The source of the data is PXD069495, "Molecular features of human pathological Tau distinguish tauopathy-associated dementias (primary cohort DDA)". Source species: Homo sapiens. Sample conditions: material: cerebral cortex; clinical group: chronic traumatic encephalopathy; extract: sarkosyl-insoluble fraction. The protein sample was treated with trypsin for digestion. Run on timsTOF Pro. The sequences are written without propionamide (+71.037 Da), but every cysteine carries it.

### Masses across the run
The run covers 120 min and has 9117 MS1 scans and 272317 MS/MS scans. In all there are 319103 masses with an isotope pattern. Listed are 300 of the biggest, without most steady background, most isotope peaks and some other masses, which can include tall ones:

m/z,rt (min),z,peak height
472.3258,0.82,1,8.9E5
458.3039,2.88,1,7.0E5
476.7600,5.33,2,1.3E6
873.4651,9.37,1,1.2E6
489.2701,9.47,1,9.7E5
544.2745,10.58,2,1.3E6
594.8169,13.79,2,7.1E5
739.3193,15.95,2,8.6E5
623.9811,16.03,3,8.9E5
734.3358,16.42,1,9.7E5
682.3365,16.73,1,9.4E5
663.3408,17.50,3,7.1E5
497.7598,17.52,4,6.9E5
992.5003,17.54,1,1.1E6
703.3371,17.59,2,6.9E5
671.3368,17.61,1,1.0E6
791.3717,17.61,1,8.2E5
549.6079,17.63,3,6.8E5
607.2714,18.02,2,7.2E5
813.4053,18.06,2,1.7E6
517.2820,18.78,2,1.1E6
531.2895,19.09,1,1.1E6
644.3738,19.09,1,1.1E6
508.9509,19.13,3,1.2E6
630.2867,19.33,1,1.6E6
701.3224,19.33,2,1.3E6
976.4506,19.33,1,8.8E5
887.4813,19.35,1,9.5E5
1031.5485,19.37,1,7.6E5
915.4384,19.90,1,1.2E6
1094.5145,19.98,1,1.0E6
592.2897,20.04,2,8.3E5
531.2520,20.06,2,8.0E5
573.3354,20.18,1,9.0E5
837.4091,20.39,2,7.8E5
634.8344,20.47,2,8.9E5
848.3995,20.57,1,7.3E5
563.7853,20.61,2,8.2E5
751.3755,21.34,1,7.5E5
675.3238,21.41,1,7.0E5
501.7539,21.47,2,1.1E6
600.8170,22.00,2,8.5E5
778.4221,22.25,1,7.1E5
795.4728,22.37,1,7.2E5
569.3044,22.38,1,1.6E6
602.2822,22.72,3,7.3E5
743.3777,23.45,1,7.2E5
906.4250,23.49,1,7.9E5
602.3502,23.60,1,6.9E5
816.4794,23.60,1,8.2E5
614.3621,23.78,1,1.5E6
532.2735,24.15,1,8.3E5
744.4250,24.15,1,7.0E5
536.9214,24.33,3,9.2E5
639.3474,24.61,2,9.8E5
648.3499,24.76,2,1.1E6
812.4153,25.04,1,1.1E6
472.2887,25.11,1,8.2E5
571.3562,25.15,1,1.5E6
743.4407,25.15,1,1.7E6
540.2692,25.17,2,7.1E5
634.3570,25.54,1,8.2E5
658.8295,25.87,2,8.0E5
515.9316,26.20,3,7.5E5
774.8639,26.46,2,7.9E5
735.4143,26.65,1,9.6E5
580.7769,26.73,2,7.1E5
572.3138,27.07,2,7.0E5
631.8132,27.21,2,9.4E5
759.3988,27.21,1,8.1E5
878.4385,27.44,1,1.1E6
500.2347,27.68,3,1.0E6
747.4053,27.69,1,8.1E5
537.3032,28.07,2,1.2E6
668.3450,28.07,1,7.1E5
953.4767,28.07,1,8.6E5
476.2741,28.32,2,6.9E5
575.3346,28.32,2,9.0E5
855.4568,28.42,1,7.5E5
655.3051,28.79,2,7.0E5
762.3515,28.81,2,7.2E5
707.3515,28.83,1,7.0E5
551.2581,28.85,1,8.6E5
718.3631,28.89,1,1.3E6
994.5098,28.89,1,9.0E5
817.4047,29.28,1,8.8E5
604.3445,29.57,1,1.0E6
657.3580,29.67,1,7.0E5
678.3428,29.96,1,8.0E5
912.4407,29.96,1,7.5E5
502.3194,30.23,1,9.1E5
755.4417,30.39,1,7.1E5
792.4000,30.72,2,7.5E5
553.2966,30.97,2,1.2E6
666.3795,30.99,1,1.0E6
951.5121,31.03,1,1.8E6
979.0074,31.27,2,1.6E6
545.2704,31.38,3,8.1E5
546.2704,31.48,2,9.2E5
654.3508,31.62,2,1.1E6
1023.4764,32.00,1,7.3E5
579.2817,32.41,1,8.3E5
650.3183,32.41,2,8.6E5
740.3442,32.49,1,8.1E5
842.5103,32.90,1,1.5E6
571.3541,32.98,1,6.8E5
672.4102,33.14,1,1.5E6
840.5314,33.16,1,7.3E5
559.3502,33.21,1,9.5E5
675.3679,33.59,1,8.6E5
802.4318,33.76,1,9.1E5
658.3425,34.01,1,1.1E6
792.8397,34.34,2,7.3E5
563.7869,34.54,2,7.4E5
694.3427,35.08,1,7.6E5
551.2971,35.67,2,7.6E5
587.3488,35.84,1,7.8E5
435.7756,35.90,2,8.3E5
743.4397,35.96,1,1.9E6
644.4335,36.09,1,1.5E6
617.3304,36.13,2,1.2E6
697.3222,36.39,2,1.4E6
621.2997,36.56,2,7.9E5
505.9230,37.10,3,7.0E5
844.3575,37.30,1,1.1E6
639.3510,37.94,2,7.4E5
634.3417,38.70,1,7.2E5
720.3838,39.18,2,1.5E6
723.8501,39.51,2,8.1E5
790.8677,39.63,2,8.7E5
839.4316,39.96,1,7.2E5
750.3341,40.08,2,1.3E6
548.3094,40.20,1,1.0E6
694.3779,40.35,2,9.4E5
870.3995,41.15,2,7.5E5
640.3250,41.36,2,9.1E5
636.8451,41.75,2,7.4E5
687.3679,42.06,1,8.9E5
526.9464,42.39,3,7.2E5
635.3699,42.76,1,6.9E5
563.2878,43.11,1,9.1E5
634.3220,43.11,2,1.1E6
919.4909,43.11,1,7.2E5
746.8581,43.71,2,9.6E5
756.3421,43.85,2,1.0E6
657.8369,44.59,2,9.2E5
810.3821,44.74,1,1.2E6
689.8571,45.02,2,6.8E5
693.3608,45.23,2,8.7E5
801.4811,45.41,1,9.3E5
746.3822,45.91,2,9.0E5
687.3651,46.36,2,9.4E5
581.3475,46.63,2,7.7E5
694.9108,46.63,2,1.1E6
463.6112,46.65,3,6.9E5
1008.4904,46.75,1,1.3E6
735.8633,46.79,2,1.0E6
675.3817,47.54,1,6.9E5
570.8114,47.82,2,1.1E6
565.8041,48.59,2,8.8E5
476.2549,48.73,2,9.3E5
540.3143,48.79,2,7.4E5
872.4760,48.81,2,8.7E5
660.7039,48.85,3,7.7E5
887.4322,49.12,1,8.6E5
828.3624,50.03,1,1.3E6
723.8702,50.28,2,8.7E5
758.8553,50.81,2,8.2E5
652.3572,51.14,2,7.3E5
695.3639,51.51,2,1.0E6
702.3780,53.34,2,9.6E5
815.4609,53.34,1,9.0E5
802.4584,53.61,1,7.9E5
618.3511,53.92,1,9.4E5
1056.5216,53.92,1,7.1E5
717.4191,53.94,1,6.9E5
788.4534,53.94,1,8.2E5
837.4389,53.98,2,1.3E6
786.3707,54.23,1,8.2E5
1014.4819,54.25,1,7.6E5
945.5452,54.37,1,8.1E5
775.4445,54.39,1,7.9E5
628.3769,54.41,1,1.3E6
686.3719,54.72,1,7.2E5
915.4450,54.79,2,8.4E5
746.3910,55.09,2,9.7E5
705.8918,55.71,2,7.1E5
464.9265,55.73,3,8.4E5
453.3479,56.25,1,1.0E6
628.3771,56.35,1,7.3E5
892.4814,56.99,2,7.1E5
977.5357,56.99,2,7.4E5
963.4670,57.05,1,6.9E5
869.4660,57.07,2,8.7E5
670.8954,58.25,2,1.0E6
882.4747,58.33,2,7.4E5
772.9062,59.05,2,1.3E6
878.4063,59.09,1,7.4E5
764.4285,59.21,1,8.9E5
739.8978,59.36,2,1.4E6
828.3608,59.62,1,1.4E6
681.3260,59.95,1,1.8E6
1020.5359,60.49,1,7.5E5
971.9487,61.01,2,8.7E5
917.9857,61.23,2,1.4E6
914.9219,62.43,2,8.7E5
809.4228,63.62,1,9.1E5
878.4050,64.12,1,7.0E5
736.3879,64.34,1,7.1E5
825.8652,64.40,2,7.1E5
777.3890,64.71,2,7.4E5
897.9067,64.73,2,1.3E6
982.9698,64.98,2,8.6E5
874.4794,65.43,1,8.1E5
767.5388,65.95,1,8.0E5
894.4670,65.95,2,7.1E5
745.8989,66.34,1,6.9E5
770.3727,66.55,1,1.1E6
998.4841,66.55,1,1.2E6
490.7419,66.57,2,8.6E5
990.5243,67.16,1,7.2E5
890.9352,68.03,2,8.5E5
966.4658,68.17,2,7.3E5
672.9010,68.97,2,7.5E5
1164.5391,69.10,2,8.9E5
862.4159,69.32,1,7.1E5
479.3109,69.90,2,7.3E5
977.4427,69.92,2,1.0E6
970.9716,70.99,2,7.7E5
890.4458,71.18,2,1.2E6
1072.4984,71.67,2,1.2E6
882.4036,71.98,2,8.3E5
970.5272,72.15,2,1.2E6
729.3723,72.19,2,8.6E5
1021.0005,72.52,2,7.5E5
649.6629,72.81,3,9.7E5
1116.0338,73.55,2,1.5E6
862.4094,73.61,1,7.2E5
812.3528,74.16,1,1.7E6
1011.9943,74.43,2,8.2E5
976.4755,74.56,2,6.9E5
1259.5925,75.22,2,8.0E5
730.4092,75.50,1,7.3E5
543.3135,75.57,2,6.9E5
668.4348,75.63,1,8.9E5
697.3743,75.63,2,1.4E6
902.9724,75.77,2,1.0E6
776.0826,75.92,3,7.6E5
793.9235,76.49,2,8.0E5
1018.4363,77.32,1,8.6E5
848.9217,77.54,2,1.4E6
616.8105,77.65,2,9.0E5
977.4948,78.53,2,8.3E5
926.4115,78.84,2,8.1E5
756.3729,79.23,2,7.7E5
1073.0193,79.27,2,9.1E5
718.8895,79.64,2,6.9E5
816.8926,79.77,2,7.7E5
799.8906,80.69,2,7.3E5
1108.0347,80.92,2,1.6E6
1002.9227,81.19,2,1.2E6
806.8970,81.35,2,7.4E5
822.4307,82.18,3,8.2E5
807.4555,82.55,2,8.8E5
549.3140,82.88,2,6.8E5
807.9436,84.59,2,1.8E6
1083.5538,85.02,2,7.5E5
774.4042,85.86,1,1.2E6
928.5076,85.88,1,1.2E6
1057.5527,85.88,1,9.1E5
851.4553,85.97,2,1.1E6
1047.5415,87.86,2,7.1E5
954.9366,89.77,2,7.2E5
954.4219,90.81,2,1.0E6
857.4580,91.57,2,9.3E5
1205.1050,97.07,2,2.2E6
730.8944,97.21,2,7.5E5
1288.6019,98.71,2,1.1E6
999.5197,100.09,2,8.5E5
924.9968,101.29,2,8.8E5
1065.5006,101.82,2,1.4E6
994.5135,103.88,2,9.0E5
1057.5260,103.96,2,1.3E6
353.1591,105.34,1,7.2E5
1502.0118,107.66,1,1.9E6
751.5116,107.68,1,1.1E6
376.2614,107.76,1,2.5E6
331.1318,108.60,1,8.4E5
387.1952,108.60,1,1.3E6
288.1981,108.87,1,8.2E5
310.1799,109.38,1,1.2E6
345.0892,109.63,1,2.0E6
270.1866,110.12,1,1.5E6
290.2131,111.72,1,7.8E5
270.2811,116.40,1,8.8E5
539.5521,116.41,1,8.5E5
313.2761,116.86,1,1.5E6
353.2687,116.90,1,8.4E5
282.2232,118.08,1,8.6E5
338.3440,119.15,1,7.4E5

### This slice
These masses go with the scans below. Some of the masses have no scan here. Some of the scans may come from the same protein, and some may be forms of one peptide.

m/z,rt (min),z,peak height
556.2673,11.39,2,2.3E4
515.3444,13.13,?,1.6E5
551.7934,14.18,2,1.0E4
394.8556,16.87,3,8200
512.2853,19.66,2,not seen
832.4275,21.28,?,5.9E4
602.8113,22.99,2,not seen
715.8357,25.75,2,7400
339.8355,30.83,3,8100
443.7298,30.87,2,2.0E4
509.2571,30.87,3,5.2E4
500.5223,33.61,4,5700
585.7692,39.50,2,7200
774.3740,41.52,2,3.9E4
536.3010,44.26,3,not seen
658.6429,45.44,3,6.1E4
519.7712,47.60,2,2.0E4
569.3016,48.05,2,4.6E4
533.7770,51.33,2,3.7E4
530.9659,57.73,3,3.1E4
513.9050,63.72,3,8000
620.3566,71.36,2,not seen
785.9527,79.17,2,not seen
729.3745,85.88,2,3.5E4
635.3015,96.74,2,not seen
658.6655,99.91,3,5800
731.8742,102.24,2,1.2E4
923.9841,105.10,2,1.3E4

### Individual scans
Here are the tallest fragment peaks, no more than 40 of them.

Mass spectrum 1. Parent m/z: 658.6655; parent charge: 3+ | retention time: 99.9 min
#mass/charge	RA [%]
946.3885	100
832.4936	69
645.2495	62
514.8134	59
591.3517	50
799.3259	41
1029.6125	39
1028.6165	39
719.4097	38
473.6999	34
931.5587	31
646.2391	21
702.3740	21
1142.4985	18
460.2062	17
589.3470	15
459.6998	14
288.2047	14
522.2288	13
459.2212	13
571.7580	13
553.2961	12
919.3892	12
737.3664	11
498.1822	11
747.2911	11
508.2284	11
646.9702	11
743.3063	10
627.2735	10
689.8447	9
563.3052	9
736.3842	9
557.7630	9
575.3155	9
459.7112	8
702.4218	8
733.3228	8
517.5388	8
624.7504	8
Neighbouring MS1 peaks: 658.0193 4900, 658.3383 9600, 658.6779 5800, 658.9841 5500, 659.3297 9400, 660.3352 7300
Peak labels:
  946.39 b8
  832.49 y7
  645.25 b5
  514.81 y9²⁺
  591.35 y5
  799.33 b7
  1029.61 y9 M+1
  1028.62 y9
  719.41 y6
  473.70 b8²⁺
  931.56 y8
  702.37 y6-NH3
  1142.50 b10
  522.23 b9²⁺
  571.76 b10²⁺
  498.18 b4
Interpretation: DACHFPGFPVLQSFLPK
Confidence: secure, 99%
Alternative assignments: nothing close
Protein: WD repeat and FYVE domain-containing protein 3 (WDFY3, Q8IZQ1)

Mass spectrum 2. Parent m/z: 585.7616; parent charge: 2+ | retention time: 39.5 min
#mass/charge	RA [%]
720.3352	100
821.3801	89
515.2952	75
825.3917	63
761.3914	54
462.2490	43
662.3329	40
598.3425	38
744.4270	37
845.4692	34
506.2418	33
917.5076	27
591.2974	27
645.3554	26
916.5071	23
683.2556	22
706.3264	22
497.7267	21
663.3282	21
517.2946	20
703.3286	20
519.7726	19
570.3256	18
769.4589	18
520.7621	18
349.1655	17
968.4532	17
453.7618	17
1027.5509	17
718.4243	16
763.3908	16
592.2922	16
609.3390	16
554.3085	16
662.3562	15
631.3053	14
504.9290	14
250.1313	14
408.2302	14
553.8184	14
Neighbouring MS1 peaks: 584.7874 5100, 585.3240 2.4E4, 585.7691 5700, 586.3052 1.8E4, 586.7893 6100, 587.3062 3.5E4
Peak labels:
  720.34 y5
  821.38 y6
  462.25 y3
  591.30 y4
  349.17 y2
  968.45 y7
Interpretation: SDFTEEICR
Confidence: secure, 99%
Alternative assignments: nothing close
Protein: Isocitrate dehydrogenase [NAD] subunit alpha, mitochondrial (IDH3A, P50213)

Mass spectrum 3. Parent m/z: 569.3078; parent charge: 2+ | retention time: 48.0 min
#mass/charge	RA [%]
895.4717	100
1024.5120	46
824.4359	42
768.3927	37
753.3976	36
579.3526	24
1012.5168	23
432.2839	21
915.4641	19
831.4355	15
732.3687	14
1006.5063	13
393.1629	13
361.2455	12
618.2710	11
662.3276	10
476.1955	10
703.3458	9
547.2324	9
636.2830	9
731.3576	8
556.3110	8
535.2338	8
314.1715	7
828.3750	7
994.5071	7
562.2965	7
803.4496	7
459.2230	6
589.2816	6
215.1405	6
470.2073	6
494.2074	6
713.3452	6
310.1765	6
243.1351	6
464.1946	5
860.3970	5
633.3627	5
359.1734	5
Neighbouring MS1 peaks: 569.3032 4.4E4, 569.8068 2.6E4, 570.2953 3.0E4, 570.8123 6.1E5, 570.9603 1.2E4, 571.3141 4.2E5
Peak labels:
  895.47 y8
  1024.51 y9
  824.44 y7
  753.40 y6
  579.35 y5
  432.28 y4
  1006.51 y9-H2O
  393.16 internal-ACF
  361.25 y3
  314.17 b3
  215.14 a2
  494.21 internal-CFAT
  243.14 b2
  464.19 internal-AACF
  860.40 b8-H2O
Interpretation: IEAACFATIK
Confidence: secure, 99%
Alternative assignments: nothing close
Protein: Isocitrate dehydrogenase [NAD] subunit alpha, mitochondrial (IDH3A, P50213)

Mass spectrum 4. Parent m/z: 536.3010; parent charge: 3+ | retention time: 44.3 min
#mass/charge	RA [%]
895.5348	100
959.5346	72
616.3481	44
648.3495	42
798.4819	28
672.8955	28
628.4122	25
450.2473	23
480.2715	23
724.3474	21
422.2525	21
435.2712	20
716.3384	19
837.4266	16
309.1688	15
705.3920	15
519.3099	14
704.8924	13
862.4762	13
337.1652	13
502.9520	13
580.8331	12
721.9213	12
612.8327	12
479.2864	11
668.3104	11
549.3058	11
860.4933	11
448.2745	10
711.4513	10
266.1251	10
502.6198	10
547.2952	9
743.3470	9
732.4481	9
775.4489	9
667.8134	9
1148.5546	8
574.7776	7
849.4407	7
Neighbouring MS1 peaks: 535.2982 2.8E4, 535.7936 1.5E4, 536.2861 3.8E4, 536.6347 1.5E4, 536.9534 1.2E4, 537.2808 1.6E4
Peak labels:
  895.53 y8-CH4SO
  959.53 y8
  648.35 b7
  798.48 y7-CH4SO
  672.90 y13-CH4SO²⁺
  628.41 y5
  480.27 y8²⁺
  705.39 y13²⁺ M+1
  704.89 y13²⁺
  862.48 y7
  580.83 y11-CH4SO²⁺
  612.83 y11²⁺
  448.27 y8-CH4SO²⁺
  711.45 y6-CH4SO
  266.13 internal-AGH
  547.30 internal-PIAAGH
  775.45 y6
Interpretation: TPIAAGHPSM[Oxidation]NLLLR
Confidence: probable, 90%
Alternative assignments: nothing close
Protein: Isocitrate dehydrogenase [NAD] subunit alpha, mitochondrial (IDH3A, P50213)
Likely co-fragmented peptide: CPGESSHICDFIR/3 at m/z 535.91, with y3 435.27, y5 724.35, y6 837.43, y9 1148.55

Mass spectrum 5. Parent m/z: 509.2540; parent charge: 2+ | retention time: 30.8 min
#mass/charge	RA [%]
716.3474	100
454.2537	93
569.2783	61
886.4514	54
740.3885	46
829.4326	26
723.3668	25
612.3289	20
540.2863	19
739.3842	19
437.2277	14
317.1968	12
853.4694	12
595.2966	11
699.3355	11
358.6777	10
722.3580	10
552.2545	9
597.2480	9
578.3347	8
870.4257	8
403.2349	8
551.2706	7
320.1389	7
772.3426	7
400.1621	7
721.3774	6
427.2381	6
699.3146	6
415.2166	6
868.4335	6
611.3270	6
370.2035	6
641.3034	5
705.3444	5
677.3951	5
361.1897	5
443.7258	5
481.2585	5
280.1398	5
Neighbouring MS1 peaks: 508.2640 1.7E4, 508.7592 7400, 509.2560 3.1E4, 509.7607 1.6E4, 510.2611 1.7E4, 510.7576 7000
Peak labels:
  716.35 y6
  454.25 y4
  569.28 y5
  886.45 y8
  829.43 y7
  437.23 y4-NH3
  317.20 y3
  358.68 y6²⁺
  552.25 y5-NH3
  551.27 y5-H2O
  772.34 b7
  400.16 internal-FDH
  699.31 y6-NH3
  415.22 y7²⁺
  868.43 y8-H2O
  443.73 y8²⁺
  280.14 internal-HAA
Interpretation: MGLFDHAAR
Confidence: secure, 99%
Alternative assignments: nothing close
Protein: Isocitrate dehydrogenase [NAD] subunit alpha, mitochondrial (IDH3A, P50213)

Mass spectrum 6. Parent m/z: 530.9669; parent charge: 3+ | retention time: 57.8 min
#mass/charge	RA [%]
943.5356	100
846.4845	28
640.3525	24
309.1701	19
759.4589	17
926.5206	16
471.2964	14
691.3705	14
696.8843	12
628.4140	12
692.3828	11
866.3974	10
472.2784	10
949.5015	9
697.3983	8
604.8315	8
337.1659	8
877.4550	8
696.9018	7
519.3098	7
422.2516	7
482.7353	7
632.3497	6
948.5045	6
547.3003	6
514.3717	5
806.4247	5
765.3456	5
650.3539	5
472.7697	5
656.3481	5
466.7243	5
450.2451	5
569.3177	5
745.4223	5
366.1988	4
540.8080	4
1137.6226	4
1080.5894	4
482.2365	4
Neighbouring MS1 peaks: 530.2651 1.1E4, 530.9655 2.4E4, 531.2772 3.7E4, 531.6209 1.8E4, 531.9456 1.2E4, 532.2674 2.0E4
Compared with scan 4, this peptide measures about 16.00 Da lighter. Shared peaks include scan 4's y5. Moved by the same mass, divided by the ion's charge: scan 4's y6 to 759.46, y7 to 846.48, y8 to 943.54, y8²⁺ to 472.28, y11²⁺ to 604.83.
Peak labels:
  943.54 y8
  846.48 y7
  640.35 y12²⁺
  759.46 y6
  926.52 y8-NH3
  696.88 y13²⁺
  628.41 y5
  472.28 y8²⁺
  604.83 y11²⁺
  547.30 internal-PIAAGH
  514.37 y4
  656.35 internal-PSMNLL
  569.32 y10²⁺
  745.42 y14²⁺
  540.81 y9²⁺
  1137.62 y10
  1080.59 y9
  482.24 b10²⁺
Interpretation: TPIAAGHPSMNLLLR
Confidence: secure, 99%
Alternative assignments: nothing close
Protein: Isocitrate dehydrogenase [NAD] subunit alpha, mitochondrial (IDH3A, P50213)

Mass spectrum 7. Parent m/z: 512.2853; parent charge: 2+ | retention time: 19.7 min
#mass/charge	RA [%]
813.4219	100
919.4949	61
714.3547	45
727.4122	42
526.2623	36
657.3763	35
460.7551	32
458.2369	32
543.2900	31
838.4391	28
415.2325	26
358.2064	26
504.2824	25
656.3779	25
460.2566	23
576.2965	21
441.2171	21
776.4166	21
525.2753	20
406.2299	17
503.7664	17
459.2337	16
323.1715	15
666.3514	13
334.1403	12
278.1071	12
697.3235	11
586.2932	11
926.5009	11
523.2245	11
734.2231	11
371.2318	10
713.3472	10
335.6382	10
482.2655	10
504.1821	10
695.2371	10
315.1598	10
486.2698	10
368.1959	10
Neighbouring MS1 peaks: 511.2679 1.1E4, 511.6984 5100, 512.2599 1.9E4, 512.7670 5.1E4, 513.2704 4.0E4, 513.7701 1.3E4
Peak labels:
  727.41 y8
  526.26 y6-NH3
  543.29 y6
  415.23 y5
  358.21 y4
  656.38 y7
  503.77 parent-NH3²⁺
  666.35 b7
  368.20 b4
Interpretation: NVT[Dehydrated]AIQGPGGK
Confidence: probable, 85%
Alternative assignments: nothing close
Protein: Isocitrate dehydrogenase [NAD] subunit alpha, mitochondrial (IDH3A, P50213)

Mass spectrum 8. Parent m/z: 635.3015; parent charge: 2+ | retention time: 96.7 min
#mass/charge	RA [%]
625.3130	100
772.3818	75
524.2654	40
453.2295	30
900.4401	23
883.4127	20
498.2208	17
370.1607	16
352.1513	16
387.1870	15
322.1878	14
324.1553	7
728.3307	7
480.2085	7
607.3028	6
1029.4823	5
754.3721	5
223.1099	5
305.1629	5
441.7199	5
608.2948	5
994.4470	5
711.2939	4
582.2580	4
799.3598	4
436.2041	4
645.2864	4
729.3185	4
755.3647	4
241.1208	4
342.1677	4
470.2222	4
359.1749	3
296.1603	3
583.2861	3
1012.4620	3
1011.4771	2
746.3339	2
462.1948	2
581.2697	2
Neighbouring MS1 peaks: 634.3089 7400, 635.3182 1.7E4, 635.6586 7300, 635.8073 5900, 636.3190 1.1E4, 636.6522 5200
Peak labels:
  772.38 y6
  900.44 y7
  883.41 b7
  498.22 b4
  370.16 b3
  352.15 b3-H2O
  387.19 y3
  480.21 b4-H2O
  754.37 y6-H2O
  441.72 y7-H2O²⁺
  608.29 b5-H2O
  994.45 b8-H2O
  755.36 b6
  241.12 y2-NH3
  342.17 a3
  470.22 a4
  1012.46 b8
Interpretation: HMTQKEQEE[Dehydrated]K
Confidence: uncertain, 60%
Alternative assignments: HMTQKEQE[Dehydrated]EK (outside chance, 25%)
Too few site-determining ions to place the modification firmly.
Protein: WD repeat and FYVE domain-containing protein 3 (WDFY3, Q8IZQ1)

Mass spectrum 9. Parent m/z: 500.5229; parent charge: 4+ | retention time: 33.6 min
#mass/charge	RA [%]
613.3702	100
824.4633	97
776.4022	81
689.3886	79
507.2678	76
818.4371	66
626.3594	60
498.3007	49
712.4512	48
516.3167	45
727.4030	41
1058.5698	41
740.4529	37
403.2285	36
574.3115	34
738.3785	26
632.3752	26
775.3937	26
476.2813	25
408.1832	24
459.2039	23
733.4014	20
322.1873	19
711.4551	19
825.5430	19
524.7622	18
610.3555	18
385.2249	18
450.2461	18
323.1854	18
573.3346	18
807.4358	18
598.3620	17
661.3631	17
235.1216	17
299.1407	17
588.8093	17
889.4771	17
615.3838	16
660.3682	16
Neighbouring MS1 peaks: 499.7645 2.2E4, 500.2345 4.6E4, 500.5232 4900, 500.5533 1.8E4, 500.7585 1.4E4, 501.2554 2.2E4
Peak labels:
  613.37 y5
  824.46 y7
  507.27 b5
  498.30 y4-H2O
  516.32 y4
  727.40 y6
  1058.57 y9
  403.23 y3
  738.38 y13-NH3²⁺
  322.19 b3
  385.22 y3-H2O
  450.25 b4
  807.44 y7-NH3
Interpretation: AHLQGPLSHPHPNPIEVR
Confidence: secure, 99%
Alternative assignments: nothing close
Protein: WD repeat and FYVE domain-containing protein 3 (WDFY3, Q8IZQ1)

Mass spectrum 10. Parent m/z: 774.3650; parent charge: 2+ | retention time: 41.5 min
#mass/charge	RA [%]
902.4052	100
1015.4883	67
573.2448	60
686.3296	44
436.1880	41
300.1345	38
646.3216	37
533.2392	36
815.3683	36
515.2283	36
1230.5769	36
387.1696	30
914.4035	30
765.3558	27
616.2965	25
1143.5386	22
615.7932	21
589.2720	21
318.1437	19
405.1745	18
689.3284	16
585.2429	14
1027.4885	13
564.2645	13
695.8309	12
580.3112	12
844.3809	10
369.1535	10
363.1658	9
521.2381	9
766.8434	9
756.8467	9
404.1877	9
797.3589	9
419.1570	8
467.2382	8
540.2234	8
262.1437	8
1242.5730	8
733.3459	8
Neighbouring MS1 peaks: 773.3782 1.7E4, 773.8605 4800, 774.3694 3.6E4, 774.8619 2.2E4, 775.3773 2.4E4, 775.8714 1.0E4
Peak labels:
  902.41 y7
  1015.49 y8
  573.24 y4
  686.33 y5
  436.19 y3
  646.32 b6
  533.24 b5
  815.37 y6
  515.23 b5-H2O
  387.17 b4-H2O
  765.36 parent-H2O²⁺
  1143.54 y9
  405.17 b4
  844.38 b8-H2O
  797.36 y6-H2O
  419.16 y3-NH3
  540.22 internal-LHCD
  262.14 y2
  733.35 b7
Interpretation: [Formyl]-GTFAQLSELHCDK
Confidence: outside chance, 30%
Alternative assignments: GT[Formyl]FAQLSELHCDK (outside chance, 10%)
Too few site-determining ions to place the modification firmly.
Protein: Hemoglobin subunit gamma-2 (HBG2, P69892) (or a close relative), if the peptide is right

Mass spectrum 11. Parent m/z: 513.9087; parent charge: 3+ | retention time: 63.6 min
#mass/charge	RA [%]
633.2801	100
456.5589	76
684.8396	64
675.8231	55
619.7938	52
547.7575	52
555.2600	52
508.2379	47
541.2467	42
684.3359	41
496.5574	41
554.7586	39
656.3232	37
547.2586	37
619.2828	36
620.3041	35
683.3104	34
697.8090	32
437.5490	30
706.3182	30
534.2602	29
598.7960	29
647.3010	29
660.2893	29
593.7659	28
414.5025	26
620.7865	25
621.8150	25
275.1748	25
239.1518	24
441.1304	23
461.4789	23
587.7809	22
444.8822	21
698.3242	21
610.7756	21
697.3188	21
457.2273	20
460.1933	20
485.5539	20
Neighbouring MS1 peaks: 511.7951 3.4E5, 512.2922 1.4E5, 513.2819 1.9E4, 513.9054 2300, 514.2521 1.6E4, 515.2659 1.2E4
Peak labels: no ion series assigned
Interpretation: unassigned

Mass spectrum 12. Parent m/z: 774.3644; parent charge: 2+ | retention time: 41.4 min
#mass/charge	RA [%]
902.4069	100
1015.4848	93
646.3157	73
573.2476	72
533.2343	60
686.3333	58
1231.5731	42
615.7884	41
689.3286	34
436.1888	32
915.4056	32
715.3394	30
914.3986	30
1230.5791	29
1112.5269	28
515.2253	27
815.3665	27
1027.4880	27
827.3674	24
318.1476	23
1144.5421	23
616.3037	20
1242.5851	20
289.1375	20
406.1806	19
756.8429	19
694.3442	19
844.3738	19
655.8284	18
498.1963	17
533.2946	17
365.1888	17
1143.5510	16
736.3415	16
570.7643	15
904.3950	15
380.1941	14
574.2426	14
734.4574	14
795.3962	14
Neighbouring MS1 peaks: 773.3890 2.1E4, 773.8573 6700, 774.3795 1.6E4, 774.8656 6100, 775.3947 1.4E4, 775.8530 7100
Peak labels: no ion series assigned
Interpretation: unknown

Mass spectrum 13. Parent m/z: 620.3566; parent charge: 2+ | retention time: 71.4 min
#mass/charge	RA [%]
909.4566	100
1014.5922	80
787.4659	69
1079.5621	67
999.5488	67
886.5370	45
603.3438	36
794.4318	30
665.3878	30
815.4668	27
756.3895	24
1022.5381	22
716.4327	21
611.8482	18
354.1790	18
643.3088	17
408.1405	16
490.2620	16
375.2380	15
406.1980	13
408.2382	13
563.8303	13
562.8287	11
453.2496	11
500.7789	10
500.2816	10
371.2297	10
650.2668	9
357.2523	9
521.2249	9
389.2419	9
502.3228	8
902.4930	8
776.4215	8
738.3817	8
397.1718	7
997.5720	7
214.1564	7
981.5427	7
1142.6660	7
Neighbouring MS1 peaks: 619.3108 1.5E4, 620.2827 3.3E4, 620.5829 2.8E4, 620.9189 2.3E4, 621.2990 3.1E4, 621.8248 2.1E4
Peak labels:
  1014.59 y9
  787.47 y7
  886.54 y8
  603.34 y5
  716.43 y6
  611.85 parent-NH3²⁺
  354.18 b3
  490.26 y4
  375.24 y3
  562.83 y10-H2O²⁺
  453.25 b4
  997.57 y9-NH3
  1142.67 y10
Interpretation: PQQVALLDSLR
Confidence: secure, 99%
Alternative assignments: nothing close
Protein: WD repeat and FYVE domain-containing protein 3 (WDFY3, Q8IZQ1)

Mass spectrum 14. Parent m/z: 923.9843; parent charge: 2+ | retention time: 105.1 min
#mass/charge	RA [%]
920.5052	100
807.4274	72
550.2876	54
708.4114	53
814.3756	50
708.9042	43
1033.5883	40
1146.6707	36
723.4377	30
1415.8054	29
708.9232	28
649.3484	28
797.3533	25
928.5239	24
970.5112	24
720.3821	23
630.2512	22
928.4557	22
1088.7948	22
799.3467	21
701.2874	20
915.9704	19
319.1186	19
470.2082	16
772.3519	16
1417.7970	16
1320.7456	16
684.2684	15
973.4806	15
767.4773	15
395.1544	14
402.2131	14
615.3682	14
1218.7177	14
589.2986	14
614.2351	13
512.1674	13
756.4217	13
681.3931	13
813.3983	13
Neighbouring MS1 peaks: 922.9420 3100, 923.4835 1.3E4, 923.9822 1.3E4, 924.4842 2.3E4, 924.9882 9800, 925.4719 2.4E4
Peak labels:
  920.51 y8
  807.43 y7
  550.29 y4
  708.41 y13²⁺
  814.38 b8
  1033.59 y9
  1146.67 y10
  1415.81 y13
  649.35 y5
  797.35 b8-NH3
  720.38 y6
  630.25 b6
  701.29 b7
  684.27 b7-NH3
  402.21 y3-NH3
  756.42 y14-H2O²⁺
Interpretation: DMANPTALLLSAVMMLR
Confidence: secure, 99%
Alternative assignments: nothing close
Protein: Isocitrate dehydrogenase [NAD] subunit alpha, mitochondrial (IDH3A, P50213)

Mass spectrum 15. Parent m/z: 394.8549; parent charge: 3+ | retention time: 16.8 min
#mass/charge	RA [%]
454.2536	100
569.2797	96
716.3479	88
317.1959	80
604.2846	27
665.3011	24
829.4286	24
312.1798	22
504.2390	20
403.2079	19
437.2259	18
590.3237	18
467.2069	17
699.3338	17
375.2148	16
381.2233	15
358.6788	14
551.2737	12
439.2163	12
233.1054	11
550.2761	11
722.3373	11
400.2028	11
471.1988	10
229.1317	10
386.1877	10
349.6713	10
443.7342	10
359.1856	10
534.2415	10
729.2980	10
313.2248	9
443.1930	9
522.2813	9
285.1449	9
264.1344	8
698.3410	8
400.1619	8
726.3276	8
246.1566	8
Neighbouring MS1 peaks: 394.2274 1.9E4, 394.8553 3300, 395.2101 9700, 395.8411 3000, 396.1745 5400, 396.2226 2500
Relative to scan 5, this peptide measures about 165.05 Da heavier. Recurring here: that scan's y3, y4, y5, y6, y6²⁺, y7 and y8²⁺.
Peak labels:
  454.25 y4
  569.28 y5
  716.35 y6
  317.20 y3
  829.43 y7
  437.23 y4-NH3
  467.21 b4
  699.33 y6-NH3
  358.68 y6²⁺
  551.27 y5-H2O
  439.22 a4
  471.20 internal-FDHA
  229.13 y2-NH3
  349.67 y6-H2O²⁺
  443.73 y8²⁺
  729.30 b6
  285.14 y5²⁺
  698.34 y6-H2O
  400.16 internal-FDH
  246.16 y2
Interpretation: [Formyl]-HMGLFDHAAR
Confidence: probable, 90%
Alternative assignments: nothing close
Protein: Isocitrate dehydrogenase [NAD] subunit alpha, mitochondrial (IDH3A, P50213)

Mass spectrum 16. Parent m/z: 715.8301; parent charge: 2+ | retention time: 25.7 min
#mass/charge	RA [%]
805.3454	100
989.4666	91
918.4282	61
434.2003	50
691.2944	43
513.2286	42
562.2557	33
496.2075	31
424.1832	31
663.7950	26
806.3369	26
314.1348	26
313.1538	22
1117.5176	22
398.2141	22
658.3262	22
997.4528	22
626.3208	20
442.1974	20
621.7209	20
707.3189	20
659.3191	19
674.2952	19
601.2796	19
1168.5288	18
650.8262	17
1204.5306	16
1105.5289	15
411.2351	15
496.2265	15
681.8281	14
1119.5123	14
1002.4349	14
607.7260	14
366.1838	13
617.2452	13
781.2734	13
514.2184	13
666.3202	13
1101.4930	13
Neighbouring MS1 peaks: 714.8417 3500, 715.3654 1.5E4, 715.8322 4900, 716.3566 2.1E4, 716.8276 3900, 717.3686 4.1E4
Peak labels:
  805.35 y7
  989.47 y9
  918.43 y8
  434.20 y4
  691.29 y6
  513.23 b5
  562.26 y5
  496.21 b5-NH3
  424.18 b4-H2O
  314.13 b3
  1117.52 y10
  658.33 y12²⁺
  997.45 b9
  626.32 b6
  442.20 b4
  707.32 parent-NH3²⁺
  601.28 y11-NH3²⁺
Interpretation: DPTQALNEQGDSR
Confidence: secure, 99%
Alternative assignments: nothing close
Protein: WD repeat and FYVE domain-containing protein 3 (WDFY3, Q8IZQ1)

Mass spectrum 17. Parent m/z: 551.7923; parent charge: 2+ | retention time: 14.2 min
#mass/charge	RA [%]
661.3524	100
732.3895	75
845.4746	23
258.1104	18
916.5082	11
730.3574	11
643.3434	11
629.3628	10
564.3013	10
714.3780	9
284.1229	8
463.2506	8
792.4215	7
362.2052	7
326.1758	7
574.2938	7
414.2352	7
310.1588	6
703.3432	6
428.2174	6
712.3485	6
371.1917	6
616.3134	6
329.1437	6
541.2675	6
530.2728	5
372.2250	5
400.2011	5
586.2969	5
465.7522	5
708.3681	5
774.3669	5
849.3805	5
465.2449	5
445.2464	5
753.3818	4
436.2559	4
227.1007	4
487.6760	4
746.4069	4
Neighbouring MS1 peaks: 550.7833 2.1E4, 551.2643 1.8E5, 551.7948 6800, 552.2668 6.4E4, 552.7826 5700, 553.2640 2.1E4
Peak labels:
  661.35 y6
  732.39 y7
  845.47 y8
  258.11 b3
  916.51 y9
  643.34 y6-H2O
  564.30 y5
  714.38 y7-H2O
  463.25 y4
  362.21 y3
  414.24 y8-H2O²⁺
  428.22 internal-PTTQ
  371.19 b4
  445.25 y4-H2O
Interpretation: GEALAPTTQSK
Confidence: secure, 99%
Alternative assignments: nothing close
Protein: WD repeat and FYVE domain-containing protein 3 (WDFY3, Q8IZQ1)

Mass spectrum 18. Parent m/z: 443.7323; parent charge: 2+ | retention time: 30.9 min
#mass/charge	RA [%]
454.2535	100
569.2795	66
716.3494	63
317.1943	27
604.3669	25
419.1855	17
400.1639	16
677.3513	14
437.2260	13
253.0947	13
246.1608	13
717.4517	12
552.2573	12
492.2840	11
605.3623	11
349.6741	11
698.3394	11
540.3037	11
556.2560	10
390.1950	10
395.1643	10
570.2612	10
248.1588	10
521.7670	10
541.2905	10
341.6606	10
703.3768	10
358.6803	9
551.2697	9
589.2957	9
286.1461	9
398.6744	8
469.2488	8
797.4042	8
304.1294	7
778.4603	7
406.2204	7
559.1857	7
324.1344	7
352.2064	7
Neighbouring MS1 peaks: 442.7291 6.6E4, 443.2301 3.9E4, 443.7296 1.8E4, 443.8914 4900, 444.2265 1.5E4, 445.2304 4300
Against scan 5, this peptide measures about 131.04 Da lighter. Shared peaks include scan 5's y3, y4, y5, y6 and y6²⁺.
Peak labels:
  454.25 y4
  569.28 y5
  716.35 y6
  317.19 y3
  400.16 internal-FDH
  437.23 y4-NH3
  253.09 internal-DH
  246.16 y2
  552.26 b5-H2O
  349.67 y6-H2O²⁺
  698.34 y6-H2O
  570.26 b5
  358.68 y6²⁺
  551.27 y5-H2O
  406.22 y7-H2O²⁺
Interpretation: GLFDHAAR
Confidence: secure, 99%
Alternative assignments: nothing close
Protein: Isocitrate dehydrogenase [NAD] subunit alpha, mitochondrial (IDH3A, P50213)

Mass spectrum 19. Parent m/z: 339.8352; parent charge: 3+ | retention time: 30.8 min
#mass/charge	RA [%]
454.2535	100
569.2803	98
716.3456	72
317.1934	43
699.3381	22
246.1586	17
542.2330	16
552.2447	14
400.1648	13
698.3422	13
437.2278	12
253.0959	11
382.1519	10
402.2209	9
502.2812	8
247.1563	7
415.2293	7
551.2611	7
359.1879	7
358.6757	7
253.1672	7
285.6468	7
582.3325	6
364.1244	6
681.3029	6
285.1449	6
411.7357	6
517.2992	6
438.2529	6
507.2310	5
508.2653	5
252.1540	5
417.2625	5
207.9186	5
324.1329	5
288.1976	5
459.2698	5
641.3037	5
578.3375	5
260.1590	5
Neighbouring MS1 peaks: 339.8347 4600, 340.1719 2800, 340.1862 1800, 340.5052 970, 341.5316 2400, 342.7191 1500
Same neutral mass as scan 5, in a different charge state and at about the same time. The peaks in common include scan 5's y3, y4, y5, y6 and y6²⁺.
Peak labels:
  454.25 y4
  569.28 y5
  716.35 y6
  317.19 y3
  246.16 y2
  552.24 y5-NH3
  400.16 internal-FDH
  698.34 y6-H2O
  437.23 y4-NH3
  253.10 internal-DH
  551.26 y5-H2O
  358.68 y6²⁺
  285.14 y5²⁺
  324.13 internal-DHA
Interpretation: MGLFDHAAR
Confidence: secure, 99%
Alternative assignments: nothing close
Protein: Isocitrate dehydrogenase [NAD] subunit alpha, mitochondrial (IDH3A, P50213)

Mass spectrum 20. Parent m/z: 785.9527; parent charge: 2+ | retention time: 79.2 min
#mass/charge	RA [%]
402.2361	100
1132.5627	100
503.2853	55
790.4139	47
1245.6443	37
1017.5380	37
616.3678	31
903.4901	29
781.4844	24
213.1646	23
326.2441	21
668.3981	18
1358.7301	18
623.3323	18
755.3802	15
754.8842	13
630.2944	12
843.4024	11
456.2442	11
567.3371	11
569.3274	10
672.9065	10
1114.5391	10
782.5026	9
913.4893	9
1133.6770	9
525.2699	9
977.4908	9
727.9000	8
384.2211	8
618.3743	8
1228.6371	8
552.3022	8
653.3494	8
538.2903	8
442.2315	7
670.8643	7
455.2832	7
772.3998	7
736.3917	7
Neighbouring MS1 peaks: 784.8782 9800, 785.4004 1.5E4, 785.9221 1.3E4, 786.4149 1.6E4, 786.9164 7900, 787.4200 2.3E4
Peak labels:
  402.24 y4
  1132.56 y10
  503.29 y5
  790.41 y7
  1245.64 y11
  1017.54 y9
  616.37 y6
  903.49 y8
  781.48 b7
  326.24 b3
  668.40 b6
  1358.73 y12
  623.33 y11²⁺
  456.24 internal-IIDN
  1114.54 y10-H2O
  727.90 y13-NH3²⁺
  384.22 y4-H2O
  1228.64 y11-NH3
  670.86 y12-H2O²⁺
  455.28 internal-LIID
  772.40 y7-H2O
Interpretation: VLIIDNLCLTPASK
Confidence: secure, 99%
Alternative assignments: nothing close
Protein: WD repeat and FYVE domain-containing protein 3 (WDFY3, Q8IZQ1)

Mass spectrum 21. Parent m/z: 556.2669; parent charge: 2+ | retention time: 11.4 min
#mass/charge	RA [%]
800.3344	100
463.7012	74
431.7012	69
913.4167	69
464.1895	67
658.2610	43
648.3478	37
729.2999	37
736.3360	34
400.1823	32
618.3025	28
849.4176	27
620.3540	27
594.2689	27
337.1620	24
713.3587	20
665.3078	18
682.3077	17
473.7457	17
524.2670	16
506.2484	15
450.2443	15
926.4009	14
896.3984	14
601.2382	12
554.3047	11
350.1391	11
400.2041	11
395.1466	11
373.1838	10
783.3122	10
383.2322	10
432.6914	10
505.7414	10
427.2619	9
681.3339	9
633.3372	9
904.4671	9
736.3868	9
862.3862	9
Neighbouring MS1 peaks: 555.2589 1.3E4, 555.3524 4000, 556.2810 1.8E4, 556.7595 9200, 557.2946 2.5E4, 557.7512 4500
Compared with scan 6, the neutral mass is about 479.36 Da lighter. Shifted by that mass, divided by the ion's charge: scan 6's y9 to 601.24 (y5 here), y10 to 658.26 (y6 here), y14²⁺ to 505.74 (y10²⁺ here).
Peak labels:
  800.33 y8
  913.42 y9
  464.19 y4
  658.26 y6
  648.35 b7
  729.30 y7
  736.34 y8-CH4SO
  400.18 y4-CH4SO
  849.42 y9-CH4SO
  620.35 a7
  337.16 internal-AAGH
  524.27 parent-CH4SO²⁺
  896.40 y9-NH3
  601.24 y5
  783.31 y8-NH3
  383.23 b4
  505.74 y10²⁺
Interpretation: TPIAAGHPSM[Oxidation]N
Confidence: probable, 95%
Alternative assignments: nothing close
Protein: Isocitrate dehydrogenase [NAD] subunit alpha, mitochondrial (IDH3A, P50213)

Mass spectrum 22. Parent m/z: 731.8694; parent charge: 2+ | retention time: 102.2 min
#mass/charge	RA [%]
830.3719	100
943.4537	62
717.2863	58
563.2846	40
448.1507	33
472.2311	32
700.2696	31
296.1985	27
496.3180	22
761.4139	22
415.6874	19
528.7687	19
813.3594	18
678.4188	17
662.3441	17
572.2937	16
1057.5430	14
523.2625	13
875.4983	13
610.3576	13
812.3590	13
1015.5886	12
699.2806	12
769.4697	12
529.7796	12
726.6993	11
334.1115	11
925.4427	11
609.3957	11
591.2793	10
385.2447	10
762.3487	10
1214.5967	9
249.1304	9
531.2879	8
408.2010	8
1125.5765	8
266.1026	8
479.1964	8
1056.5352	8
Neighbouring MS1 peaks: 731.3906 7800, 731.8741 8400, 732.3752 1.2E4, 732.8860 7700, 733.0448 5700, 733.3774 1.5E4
Peak labels:
  830.37 b8
  943.45 b9
  717.29 b7
  448.15 b4
  700.27 b7-NH3
  812.36 b8-H2O
  1015.59 y10
  699.28 b7-H2O
  334.11 b3
  925.44 b9-H2O
  609.40 internal-PTALLL
  385.24 internal-LLSA
  1214.60 b12
  249.13 y2
  1125.58 b11-H2O
  1056.54 b10
Interpretation: DM[Oxidation]ANPTALLLSAVM
Confidence: secure, 99%
Alternative assignments: nothing close
Protein: Isocitrate dehydrogenase [NAD] subunit alpha, mitochondrial (IDH3A, P50213)

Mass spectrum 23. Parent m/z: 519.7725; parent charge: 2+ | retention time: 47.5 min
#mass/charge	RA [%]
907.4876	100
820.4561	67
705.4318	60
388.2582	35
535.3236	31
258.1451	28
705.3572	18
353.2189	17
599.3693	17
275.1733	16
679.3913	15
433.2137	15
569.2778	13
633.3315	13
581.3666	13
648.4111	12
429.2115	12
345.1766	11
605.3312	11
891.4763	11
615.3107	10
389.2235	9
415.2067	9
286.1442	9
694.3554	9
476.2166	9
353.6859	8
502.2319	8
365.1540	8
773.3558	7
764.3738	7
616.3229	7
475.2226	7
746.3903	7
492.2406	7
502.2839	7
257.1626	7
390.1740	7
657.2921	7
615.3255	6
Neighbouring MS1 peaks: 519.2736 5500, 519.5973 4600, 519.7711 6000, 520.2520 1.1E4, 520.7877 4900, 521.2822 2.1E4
Peak labels:
  907.49 y8
  820.46 y7
  705.43 y6
  388.26 y3
  535.32 y4
  258.15 y2-NH3
  353.22 y6²⁺
  275.17 y2
  648.41 y5
  764.37 b7
  257.16 y2-H2O
Interpretation: MSDGLFLQK
Confidence: secure, 99%
Alternative assignments: nothing close
Protein: Isocitrate dehydrogenase [NAD] subunit alpha, mitochondrial (IDH3A, P50213)

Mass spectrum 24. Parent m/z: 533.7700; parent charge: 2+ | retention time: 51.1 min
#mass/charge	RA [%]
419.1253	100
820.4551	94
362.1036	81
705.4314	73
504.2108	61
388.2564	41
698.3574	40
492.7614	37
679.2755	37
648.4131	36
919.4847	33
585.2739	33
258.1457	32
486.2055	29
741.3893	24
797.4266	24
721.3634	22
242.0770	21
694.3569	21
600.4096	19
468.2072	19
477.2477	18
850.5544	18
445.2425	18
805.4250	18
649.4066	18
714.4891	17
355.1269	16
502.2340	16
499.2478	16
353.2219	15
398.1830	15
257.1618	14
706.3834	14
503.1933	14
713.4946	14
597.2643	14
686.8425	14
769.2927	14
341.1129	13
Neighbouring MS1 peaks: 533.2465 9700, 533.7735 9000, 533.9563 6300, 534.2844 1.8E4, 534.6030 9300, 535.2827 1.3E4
Compared with scan 23, this peptide measures about 27.99 Da heavier. The peaks in common include scan 23's y3, y5, y6, y6²⁺ and y7.
Peak labels:
  419.13 b4
  820.46 y7
  362.10 b3
  705.43 y6
  388.26 y3
  679.28 b6
  648.41 y5
  258.15 y2-NH3
  445.24 y8-H2O²⁺
  353.22 y6²⁺
  257.16 y2-H2O
Interpretation: [Formyl]-MSDGLFLQK
Confidence: probable, 90%
Alternative assignments: nothing close
Protein: Isocitrate dehydrogenase [NAD] subunit alpha, mitochondrial (IDH3A, P50213)

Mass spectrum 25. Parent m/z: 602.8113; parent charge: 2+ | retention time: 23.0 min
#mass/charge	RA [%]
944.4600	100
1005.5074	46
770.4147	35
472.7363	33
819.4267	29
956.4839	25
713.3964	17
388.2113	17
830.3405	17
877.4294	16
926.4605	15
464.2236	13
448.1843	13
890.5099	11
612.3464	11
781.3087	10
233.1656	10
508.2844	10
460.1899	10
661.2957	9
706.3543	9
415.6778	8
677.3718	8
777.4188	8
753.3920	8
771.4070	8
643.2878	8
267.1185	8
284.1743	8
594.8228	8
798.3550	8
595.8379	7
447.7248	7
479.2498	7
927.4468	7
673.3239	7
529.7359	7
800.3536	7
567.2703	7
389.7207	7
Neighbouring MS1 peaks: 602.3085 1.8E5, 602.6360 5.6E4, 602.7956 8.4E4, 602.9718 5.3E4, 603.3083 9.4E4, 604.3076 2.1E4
Peak labels:
  944.46 y8
  770.41 y7
  472.74 y8²⁺
  713.40 y6
  926.46 y8-H2O
  464.22 y8-NH3²⁺
  612.35 y5
  233.17 a2
  753.39 y7-NH3
  284.17 y2
  927.45 y8-NH3
Interpretation: FICGTQSIHK
Confidence: secure, 99%
Alternative assignments: nothing close
Protein: 2-amino-3-ketobutyrate coenzyme A ligase, mitochondrial (GCAT, O75600)

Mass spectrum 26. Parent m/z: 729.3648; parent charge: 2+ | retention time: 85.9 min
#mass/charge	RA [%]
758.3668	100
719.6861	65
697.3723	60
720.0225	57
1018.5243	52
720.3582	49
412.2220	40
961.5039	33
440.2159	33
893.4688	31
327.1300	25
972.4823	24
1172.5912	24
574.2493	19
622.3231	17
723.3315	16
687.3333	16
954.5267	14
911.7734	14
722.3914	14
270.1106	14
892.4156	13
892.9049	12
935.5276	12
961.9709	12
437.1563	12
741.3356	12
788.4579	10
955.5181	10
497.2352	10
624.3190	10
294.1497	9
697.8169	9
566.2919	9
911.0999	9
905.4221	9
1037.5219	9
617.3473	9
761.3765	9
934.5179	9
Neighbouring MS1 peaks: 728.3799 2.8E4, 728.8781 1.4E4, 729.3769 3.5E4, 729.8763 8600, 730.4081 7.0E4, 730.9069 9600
Peak labels:
  697.37 parent-CH4SO²⁺
  1018.52 y10
  720.36 parent-H2O²⁺
  412.22 a5
  961.50 y9
  440.22 b5
  327.13 b4
  622.32 y6
  723.33 b8
  954.53 y10-CH4SO
  270.11 b3
  497.24 b6
  294.15 y2
Interpretation: PGDGIGPEISAAVM[Oxidation]K
Confidence: secure, 99%
Alternative assignments: nothing close
Protein: Isocitrate dehydrogenase [NAD] subunit alpha, mitochondrial (IDH3A, P50213)

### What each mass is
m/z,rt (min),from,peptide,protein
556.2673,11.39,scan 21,TPIAAGHPSM[Oxidation]N,IDH3A
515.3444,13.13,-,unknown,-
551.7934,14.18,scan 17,GEALAPTTQSK,WDFY3
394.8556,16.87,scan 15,[Formyl]-HMGLFDHAAR,IDH3A
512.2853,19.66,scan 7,NVT[Dehydrated]AIQGPGGK,IDH3A
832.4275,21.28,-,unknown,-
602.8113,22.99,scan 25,FICGTQSIHK,GCAT
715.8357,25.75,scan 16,DPTQALNEQGDSR,WDFY3
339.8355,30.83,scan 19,MGLFDHAAR,IDH3A
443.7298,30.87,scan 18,GLFDHAAR,IDH3A
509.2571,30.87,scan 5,MGLFDHAAR,IDH3A
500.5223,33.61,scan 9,AHLQGPLSHPHPNPIEVR,WDFY3
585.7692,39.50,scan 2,SDFTEEICR,IDH3A
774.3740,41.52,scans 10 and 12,[Formyl]-GTFAQLSELHCDK (only a guess),"HBG2 (or a close relative), if the peptide is right"
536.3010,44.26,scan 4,TPIAAGHPSM[Oxidation]NLLLR,IDH3A
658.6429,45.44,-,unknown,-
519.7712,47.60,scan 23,MSDGLFLQK,IDH3A
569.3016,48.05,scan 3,IEAACFATIK,IDH3A
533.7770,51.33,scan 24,[Formyl]-MSDGLFLQK,IDH3A
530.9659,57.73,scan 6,TPIAAGHPSMNLLLR,IDH3A
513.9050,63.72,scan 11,unknown,-
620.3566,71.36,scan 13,PQQVALLDSLR,WDFY3
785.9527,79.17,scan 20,VLIIDNLCLTPASK,WDFY3
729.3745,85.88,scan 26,PGDGIGPEISAAVM[Oxidation]K,IDH3A
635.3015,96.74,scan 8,HMTQKEQEE[Dehydrated]K (site uncertain),WDFY3
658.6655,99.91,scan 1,DACHFPGFPVLQSFLPK,WDFY3
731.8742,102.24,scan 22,DM[Oxidation]ANPTALLLSAVM,IDH3A
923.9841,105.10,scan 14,DMANPTALLLSAVMMLR,IDH3A

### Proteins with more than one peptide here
- Scans 1, 8, 9, 13, 16, 17 and 20: 7 peptides of WD repeat and FYVE domain-containing protein 3 (WDFY3, Q8IZQ1). These scans cover residues 41-50, 522-534, 1749-1765, 1968-1981, 2111-2121, 2262-2272 and 3358-3375 of its 3526 residues.
- Scans 2, 3, 4, 5, 6, 7, 14, 15, 18, 19, 21, 22, 23, 24 and 26: 12 peptides of Isocitrate dehydrogenase [NAD] subunit alpha, mitochondrial (IDH3A, P50213). These scans cover residues 38-52, 67-77, 101-115, 206-214, 300-336 and 352-360 of its 366 residues.